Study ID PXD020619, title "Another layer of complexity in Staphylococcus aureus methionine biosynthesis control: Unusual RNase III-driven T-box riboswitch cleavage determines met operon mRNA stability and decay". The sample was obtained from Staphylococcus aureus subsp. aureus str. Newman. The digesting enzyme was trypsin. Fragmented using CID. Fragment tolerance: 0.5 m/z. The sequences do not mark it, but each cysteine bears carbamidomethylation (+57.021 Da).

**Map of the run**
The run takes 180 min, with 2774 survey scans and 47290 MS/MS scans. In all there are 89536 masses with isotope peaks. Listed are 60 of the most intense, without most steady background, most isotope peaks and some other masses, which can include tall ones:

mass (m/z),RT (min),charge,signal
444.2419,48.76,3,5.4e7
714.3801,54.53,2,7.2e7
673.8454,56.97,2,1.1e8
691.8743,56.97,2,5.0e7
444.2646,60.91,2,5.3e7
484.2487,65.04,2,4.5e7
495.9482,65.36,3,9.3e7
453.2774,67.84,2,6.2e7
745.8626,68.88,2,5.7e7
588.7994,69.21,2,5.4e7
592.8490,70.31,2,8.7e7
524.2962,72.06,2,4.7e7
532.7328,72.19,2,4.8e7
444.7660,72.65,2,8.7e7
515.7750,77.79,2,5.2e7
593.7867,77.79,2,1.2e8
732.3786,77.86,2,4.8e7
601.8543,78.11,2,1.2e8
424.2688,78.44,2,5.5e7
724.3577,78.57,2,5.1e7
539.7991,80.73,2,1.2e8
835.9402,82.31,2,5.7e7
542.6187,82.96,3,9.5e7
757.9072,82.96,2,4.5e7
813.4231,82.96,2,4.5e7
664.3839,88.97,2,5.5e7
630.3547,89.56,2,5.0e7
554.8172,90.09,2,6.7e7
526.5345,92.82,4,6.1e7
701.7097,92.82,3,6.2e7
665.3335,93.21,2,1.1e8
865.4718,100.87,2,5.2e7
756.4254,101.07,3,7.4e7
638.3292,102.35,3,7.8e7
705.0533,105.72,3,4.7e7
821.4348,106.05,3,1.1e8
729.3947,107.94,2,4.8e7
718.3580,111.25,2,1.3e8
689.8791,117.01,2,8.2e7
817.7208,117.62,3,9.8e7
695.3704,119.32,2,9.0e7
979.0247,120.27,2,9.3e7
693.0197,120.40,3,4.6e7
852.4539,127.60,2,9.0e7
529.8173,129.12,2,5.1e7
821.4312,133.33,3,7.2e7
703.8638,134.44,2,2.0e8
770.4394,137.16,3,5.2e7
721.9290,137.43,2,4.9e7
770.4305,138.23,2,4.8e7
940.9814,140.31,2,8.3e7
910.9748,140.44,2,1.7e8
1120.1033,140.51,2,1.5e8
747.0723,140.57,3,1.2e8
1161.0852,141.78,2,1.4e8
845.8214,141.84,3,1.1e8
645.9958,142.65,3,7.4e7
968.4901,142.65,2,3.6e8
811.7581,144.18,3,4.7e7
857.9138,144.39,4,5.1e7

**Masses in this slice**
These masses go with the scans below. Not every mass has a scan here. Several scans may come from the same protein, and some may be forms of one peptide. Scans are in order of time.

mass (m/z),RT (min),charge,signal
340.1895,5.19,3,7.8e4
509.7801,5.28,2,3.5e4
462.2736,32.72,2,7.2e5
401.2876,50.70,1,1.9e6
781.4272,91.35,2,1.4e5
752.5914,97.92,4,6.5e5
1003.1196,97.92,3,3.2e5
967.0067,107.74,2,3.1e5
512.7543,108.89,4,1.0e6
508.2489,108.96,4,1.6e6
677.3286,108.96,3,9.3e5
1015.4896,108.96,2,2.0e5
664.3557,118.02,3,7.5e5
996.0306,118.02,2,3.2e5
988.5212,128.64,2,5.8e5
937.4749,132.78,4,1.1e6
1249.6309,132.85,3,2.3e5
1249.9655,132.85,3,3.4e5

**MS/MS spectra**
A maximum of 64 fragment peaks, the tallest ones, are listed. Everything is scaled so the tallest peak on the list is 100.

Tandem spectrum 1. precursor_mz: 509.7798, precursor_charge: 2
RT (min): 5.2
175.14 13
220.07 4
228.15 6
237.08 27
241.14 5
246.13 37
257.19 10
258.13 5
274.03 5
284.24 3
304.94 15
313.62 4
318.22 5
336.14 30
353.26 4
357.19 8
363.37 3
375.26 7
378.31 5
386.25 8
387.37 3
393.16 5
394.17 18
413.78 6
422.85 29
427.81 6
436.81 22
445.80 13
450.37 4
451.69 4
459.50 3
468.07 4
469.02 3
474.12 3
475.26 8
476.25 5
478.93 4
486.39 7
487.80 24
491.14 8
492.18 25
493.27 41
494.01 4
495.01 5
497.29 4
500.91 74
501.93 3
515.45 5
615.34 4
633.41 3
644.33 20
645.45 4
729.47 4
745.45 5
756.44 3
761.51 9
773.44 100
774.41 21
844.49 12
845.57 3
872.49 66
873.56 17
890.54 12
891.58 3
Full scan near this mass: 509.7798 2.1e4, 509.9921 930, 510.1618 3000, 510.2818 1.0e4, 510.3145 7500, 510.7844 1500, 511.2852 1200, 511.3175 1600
Top hit: TRKEEEVK
Conf.: 0.99
Other candidates: n/a
Ion assignments:
b6 773.44
precursor-H2O 2+ 500.91
b7 872.49
y2 246.13
b7 2+ 436.81
b6 iso1 774.41
b5 644.33
b7 iso1 873.56
a7 844.49
y6 761.51
b3 386.25
y3-H2O 357.19
y3 375.26
y2-H2O 228.15
b2-NH3 241.14
b4 515.45
b4-H2O 497.29
y5-H2O 615.34
b5 iso1 645.45
b6-NH3 756.44
y5 633.41

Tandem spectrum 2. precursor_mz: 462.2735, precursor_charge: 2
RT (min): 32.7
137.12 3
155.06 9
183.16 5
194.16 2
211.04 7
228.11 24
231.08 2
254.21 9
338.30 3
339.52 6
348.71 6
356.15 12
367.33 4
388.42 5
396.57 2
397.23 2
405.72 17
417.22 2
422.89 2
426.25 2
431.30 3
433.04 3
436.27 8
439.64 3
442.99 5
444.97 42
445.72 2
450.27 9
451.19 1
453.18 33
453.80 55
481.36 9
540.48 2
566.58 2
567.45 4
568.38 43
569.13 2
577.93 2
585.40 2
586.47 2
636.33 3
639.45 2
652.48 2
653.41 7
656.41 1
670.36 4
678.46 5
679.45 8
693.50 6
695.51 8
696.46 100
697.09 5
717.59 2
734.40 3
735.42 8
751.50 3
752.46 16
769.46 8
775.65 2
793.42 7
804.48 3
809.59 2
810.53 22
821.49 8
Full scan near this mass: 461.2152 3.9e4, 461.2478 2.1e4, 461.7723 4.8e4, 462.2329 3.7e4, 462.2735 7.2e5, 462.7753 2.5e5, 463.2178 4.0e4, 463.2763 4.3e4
Top hit: LNQSNLVK[Label:13C(6)15N(2)]
Conf.: 0.99
Other candidates: n/a
Ion assignments:
y6 696.46
y5 568.38
precursor-H2O 2+ 453.18
b2 228.11
y7 810.53
y7 2+ 405.72
b7-NH3 752.46
b3 356.15
y4 481.36
y2 254.21
y1 155.06
y6-NH3 679.45
b7 769.46
b6-NH3 653.41
b2-NH3 211.04
y7-NH3 793.42
y6 2+ 348.71
y6-H2O 678.46
b6 670.36
y3 367.33
b3-H2O 338.30
b7-H2O 751.50
y1-H2O 137.12
b4-NH3 426.25

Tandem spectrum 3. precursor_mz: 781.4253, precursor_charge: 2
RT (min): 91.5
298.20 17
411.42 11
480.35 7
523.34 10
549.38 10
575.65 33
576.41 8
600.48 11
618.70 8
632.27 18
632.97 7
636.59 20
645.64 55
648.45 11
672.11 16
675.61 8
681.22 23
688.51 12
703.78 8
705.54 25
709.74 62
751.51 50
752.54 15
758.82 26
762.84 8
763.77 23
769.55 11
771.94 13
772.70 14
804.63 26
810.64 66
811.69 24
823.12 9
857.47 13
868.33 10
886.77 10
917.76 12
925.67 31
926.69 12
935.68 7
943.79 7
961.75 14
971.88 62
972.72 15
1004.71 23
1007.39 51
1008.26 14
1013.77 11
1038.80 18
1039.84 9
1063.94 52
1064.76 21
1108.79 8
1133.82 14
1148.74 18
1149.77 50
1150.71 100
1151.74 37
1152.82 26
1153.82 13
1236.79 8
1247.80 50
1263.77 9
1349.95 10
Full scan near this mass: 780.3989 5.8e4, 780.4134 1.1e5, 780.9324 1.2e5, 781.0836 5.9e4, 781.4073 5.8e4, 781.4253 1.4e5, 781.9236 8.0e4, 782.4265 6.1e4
Top hit: WKNESIVGVMLASK
Conf.: 0.99
Other candidates: n/a
Ion assignments:
y12 1247.80
y8 804.63
y7 705.54
y10 1004.71
b2-NH3 298.20
precursor-H2O 2+ 772.70
y11 1133.82
b7 857.47
y9 917.76
y7-NH3 or y13 2+ 688.51
b9 1013.77
b3-H2O 411.42
y6 648.45
y5 549.38

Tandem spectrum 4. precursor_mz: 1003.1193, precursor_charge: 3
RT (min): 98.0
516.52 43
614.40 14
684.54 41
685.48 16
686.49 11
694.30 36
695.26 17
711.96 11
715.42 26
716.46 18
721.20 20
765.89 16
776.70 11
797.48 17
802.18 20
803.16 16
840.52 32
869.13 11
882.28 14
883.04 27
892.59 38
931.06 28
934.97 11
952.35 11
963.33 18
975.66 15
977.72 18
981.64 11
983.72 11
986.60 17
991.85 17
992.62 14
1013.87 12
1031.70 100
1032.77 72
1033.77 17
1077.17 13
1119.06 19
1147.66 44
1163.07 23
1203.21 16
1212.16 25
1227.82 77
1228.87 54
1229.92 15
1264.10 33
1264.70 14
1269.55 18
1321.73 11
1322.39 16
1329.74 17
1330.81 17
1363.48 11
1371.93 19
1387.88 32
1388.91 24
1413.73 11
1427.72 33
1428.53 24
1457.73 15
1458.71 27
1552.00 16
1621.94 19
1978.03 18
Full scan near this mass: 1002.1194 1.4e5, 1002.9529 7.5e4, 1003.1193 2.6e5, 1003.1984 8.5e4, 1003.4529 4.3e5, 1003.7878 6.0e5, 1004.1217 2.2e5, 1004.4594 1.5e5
Top hit: AFDHDEGPNTGGMGAYCPVPHISDDVLK[Label:13C(6)15N(2)]
Conf.: 0.90
Other candidates: n/a
Ion assignments:
y9 1031.70
y11 1227.82
y9 iso1 1032.77
y11 iso1 1228.87
y9 2+ 516.52
y6 684.54
y12 1387.88
b6 715.42
y12 iso1 1388.91
b16-H2O 2+ or y23-H2O 3+ 802.18
y14 1621.94
y24 2+ 1269.55
y7 797.48
y6 iso1 685.48
b15 1457.73
y11 2+ 614.40

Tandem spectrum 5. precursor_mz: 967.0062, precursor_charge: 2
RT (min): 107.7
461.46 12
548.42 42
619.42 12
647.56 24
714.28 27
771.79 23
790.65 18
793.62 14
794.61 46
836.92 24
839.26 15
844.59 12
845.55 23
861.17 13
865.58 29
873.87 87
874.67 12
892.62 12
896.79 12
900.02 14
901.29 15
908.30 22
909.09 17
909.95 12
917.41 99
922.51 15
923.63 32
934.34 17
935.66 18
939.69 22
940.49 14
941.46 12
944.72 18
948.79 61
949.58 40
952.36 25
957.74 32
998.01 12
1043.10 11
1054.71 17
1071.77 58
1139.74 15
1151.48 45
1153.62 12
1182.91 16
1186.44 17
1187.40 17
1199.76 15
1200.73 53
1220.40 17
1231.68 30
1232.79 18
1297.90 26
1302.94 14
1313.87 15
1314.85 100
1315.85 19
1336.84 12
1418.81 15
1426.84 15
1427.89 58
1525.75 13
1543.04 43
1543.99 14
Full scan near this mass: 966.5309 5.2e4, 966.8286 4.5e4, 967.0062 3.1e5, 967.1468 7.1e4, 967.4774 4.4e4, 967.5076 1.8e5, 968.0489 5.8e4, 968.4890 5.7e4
Top hit: VSGFDLNENYFVSGLK[Label:13C(6)15N(2)]K[Label:13C(6)15N(2)]
Conf.: 0.99
Other candidates: n/a
Ion assignments:
y11 1314.85
y16 2+ 917.41
y15 2+ 873.87
y9 1071.77
y12 1427.89
y10 1200.73
y7 794.61
y13 1543.04
y5 548.42
y8 957.74
y6 647.56
y14 2+ or b8-NH3 845.55
y8-H2O 939.69
y11 iso1 1315.85
y9-NH3 1054.71
b10 1139.74
y8-H2O iso1 940.49
y13 iso1 1543.99
b8-H2O 844.59
y4 461.46
b6 619.42

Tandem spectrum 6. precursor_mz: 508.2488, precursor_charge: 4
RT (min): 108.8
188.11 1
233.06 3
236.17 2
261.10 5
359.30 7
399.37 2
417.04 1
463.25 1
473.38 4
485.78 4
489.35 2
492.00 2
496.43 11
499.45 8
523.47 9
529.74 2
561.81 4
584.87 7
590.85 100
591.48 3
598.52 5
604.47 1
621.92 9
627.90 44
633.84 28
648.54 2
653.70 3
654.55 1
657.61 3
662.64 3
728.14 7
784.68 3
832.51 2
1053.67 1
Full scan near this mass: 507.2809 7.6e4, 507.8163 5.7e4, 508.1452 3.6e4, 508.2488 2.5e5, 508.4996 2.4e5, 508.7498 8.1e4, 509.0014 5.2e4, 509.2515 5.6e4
Top hit: MESDLMQHIIDLDEGKR
Conf.: 0.99
Other candidates: n/a
Ion assignments:
y15 3+ or b10-H2O 2+ 590.85
y16-H2O 3+ 627.90
y16 3+ 633.84
y13 3+ 523.47
y6 2+ 359.30
y12 2+ 728.14
y10 2+ 598.52
b2 261.10
y12 3+ 485.78
y14 3+ 561.81
y8 2+ 473.38
y13 2+ 784.68
y11 2+ 662.64
a2 233.06
b11 2+ 657.61
y9 2+ 529.74

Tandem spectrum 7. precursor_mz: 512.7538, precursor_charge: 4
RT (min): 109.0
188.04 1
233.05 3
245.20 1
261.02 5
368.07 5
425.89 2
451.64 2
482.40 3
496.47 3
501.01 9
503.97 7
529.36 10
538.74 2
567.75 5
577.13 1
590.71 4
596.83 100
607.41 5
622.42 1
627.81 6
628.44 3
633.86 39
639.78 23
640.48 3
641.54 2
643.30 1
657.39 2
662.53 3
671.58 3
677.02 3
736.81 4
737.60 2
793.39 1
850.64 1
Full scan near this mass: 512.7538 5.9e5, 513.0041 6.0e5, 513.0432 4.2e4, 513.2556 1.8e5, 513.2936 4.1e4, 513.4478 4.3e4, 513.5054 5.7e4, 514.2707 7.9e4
Against scan 6, this peptide measures about 18.02 Da heavier. Shared peaks include scan 6's b2 and b11 2+. Moved by the same mass, divided by the ion's charge: that scan's y8 2+ to 482.40, y10 2+ to 607.41, y11 2+ to 671.58, y12 2+ to 736.81, y13 3+ to 529.36.
Top hit: MESDLMQHIIDLDEGK[Label:13C(6)15N(2)]R[Label:13C(6)15N(4)]
Conf.: 0.99
Other candidates: n/a
Ion assignments:
y15 3+ 596.83
y16-H2O 3+ 633.86
y16 3+ 639.78
y13 3+ 529.36
y14 3+ 567.75
y10 2+ 607.41
b2 261.02
y12 2+ 736.81
y11 2+ 671.58
y8 2+ 482.40
a2 233.05
y11-H2O 2+ 662.53
b11 2+ 657.39

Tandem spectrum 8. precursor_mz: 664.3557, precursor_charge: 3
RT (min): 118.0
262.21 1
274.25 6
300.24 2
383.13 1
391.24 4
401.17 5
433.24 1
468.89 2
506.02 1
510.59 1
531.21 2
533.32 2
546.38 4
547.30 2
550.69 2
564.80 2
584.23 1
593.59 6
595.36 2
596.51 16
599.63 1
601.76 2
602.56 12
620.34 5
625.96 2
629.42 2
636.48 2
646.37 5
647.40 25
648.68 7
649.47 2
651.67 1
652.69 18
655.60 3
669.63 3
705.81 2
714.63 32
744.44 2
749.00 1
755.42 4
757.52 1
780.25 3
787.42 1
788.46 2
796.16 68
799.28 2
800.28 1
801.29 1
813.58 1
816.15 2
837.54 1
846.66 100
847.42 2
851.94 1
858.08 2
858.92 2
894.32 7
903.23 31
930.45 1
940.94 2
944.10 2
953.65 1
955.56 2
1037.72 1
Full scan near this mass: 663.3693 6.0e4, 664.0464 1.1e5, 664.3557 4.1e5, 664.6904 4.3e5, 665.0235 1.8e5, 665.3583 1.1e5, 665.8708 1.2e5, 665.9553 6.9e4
Top hit: DALTYIENCELPVVVKK
Conf.: 0.90
Other candidates: n/a
Ion assignments:
y14 2+ 846.66
y13 2+ 796.16
y12 2+ 714.63
y15 2+ 903.23
b11-H2O 2+ or y6-NH3 652.69
b10-H2O 2+ or y15-H2O 3+ 596.51
y15 3+ 602.56
y10 2+ 593.59
b4 401.17
b5-H2O 546.38
y6 669.63
b7-H2O 788.46
b3 300.24
b5-H2O iso1 547.30

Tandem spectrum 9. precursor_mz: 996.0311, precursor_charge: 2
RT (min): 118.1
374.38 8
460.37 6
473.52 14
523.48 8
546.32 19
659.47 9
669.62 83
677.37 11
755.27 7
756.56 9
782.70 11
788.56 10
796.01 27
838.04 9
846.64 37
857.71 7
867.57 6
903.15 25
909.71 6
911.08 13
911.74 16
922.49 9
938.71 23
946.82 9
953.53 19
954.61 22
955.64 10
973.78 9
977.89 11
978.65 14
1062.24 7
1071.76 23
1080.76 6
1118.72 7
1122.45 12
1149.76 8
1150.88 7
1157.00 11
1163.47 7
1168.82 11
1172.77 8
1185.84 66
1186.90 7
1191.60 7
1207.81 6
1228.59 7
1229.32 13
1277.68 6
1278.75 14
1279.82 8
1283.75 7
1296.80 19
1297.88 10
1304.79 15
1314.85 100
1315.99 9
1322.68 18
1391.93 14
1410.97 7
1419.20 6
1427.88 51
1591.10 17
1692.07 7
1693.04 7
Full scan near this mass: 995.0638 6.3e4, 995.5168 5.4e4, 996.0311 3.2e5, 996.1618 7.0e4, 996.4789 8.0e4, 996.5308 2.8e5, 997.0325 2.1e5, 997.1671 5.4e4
The same neutral mass as scan 8, in a different charge state and at about the same time. The peaks in common include scan 8's y6, y13 2+, y14 2+ and y15 2+.
Top hit: DALTYIENCELPVVVKK
Conf.: 0.99
Other candidates: n/a
Ion assignments:
y11 1314.85
y6 669.62
y10 1185.84
y12 1427.88
y14 2+ 846.64
y13 2+ 796.01
y15 2+ 903.15
y9 1071.76
y16 2+ 938.71
b5-H2O 546.32
y11-H2O 1296.80
b11 1322.68
y13 1591.10
y8 911.74
b11-H2O 1304.79
y4 473.52
y7 782.70
y10-NH3 1168.82
b6 677.37
b7-H2O 788.56
y11-H2O iso1 1297.88
y11 iso1 1315.99
b6-H2O 659.47
y3 374.38
y14 1692.07
y10 iso1 1186.90
b10-H2O 1191.60
y14 iso1 1693.04
y12-NH3 1410.97
b9 1080.76

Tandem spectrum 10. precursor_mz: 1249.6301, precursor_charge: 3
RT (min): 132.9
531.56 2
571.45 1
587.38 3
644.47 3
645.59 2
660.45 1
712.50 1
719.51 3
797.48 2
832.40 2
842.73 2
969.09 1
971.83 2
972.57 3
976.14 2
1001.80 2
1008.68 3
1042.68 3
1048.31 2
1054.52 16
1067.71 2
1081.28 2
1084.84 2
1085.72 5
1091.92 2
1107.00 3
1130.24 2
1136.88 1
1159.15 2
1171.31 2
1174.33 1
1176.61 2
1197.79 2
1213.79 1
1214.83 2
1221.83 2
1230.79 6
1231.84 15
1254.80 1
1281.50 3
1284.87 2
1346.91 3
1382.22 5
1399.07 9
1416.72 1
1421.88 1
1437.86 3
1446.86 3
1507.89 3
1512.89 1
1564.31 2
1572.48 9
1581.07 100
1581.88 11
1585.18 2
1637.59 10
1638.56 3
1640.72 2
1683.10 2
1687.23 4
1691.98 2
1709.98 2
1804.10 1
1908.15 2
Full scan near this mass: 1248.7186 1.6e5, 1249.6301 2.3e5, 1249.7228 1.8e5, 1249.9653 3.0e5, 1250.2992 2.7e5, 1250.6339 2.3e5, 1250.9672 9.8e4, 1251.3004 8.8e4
Top hit: QVFVIPGNEAMTPIAEVHTEISEPDHQAILDFAK
Conf.: 0.90
Other candidates: n/a
Ion assignments:
y29 2+ 1581.07
y29 3+ 1054.52
y30 2+ 1637.59
y22 2+ 1230.79
y25 2+ 1382.22
y31 2+ 1687.23
y9 1042.68
b5 587.38
y26 2+ 1446.86
y24 2+ 1346.91
y23 2+ 1281.50
y26-H2O 2+ 1437.86
b21-H2O 2+ 1130.24
b31 2+ 1691.98
y17 2+ 976.14

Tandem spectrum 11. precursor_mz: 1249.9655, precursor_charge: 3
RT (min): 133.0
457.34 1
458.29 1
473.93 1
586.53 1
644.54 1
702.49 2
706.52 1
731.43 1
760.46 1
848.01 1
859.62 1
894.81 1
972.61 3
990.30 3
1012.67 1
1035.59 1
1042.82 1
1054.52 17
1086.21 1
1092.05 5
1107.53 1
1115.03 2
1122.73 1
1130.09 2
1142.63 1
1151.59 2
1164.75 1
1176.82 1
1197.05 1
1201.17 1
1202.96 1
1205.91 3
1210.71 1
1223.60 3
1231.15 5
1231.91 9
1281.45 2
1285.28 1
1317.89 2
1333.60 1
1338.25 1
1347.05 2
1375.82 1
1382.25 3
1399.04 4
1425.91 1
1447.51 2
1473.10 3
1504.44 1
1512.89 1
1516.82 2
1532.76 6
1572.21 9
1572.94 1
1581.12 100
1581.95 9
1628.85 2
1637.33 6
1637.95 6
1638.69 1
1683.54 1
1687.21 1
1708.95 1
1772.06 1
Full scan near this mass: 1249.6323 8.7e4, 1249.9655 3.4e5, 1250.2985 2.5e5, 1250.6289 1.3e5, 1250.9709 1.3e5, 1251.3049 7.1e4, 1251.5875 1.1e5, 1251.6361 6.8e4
Top hit: QVFVIPGNEAMTPIAEVHTEISEPDHQAILDFAK selected as M+1
Conf.: 0.45
Other candidates: QVFVIPGNEAMTPIAEVHTEISEPDHQ[Deamidated]AILDFAK (0.05)
A deamidated peptide is hard to tell from a heavier isotope of the unmodified one.
Ion assignments for the leading candidate:
y29 2+ 1581.12
y29 3+ 1054.52
y29-NH3 2+ or y29-H2O 2+ 1572.21
y30 2+ 1637.33
y30 3+ 1092.05
y25 2+ 1382.25
y24 2+ 1347.05
y23 2+ 1281.45
b21-H2O 2+ 1130.09

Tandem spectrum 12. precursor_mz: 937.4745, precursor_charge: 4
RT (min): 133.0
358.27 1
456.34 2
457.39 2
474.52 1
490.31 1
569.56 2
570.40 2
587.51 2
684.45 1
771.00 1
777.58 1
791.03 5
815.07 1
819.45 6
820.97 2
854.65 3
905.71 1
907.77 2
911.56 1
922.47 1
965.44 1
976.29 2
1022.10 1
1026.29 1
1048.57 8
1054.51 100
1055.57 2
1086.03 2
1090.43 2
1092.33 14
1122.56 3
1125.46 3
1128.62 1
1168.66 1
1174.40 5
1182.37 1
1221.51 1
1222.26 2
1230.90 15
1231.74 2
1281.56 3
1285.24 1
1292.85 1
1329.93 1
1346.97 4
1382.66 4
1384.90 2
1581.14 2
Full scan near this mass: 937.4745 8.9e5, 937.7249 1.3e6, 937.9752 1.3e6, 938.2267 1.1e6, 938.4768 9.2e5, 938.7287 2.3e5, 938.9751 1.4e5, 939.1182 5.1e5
Same neutral mass as scan 10, at another charge and at about the same time. Shared peaks include that scan's y22 2+, y23 2+, y24 2+, y25 2+ and y29 3+.
Top hit: QVFVIPGNEAMTPIAEVHTEISEPDHQAILDFAK
Conf.: 0.99
Other candidates: n/a
Ion assignments:
y29 3+ 1054.51
y22 2+ 1230.90
y30 3+ 1092.33
y24 2+ 1346.97
y25 2+ 1382.66
y23 3+ 854.65
y23 2+ 1281.56
y22 3+ 820.97
y16 2+ 907.77
y19 2+ 1090.43
b13 1384.90

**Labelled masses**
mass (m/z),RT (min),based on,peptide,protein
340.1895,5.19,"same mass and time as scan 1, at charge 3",TRKEEEVK,metE
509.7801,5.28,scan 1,TRKEEEVK,metE
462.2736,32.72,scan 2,LNQSNLVK[Label:13C(6)15N(2)],purD
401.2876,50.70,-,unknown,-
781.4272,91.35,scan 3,WKNESIVGVMLASK,purD
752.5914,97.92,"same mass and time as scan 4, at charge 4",AFDHDEGPNTGGMGAYCPVPHISDDVLK[Label:13C(6)15N(2)],purD
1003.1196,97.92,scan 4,AFDHDEGPNTGGMGAYCPVPHISDDVLK[Label:13C(6)15N(2)],purD
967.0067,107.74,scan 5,VSGFDLNENYFVSGLK[Label:13C(6)15N(2)]K[Label:13C(6)15N(2)],purD
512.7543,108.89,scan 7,MESDLMQHIIDLDEGK[Label:13C(6)15N(2)]R[Label:13C(6)15N(4)],purD
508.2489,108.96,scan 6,MESDLMQHIIDLDEGKR,purD
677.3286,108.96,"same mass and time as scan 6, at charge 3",MESDLMQHIIDLDEGKR,purD
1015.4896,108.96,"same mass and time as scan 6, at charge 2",MESDLMQHIIDLDEGKR,purD
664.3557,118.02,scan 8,DALTYIENCELPVVVKK,purD
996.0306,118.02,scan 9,DALTYIENCELPVVVKK,purD
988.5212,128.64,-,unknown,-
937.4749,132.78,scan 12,QVFVIPGNEAMTPIAEVHTEISEPDHQAILDFAK,a variant or close relative of purD
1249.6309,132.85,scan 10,QVFVIPGNEAMTPIAEVHTEISEPDHQAILDFAK,a variant or close relative of purD
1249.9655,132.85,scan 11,QVFVIPGNEAMTPIAEVHTEISEPDHQAILDFAK selected as M+1 (only a guess),"a variant or close relative of purD, if the peptide is right"

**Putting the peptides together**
- Scans 2, 3, 4, 5, 6, 7, 8, 9, 10 and 12: 7 peptides of Phosphoribosylamine--glycine ligase (purD, P65895) or of its close relatives. Scan 11 may belong here too.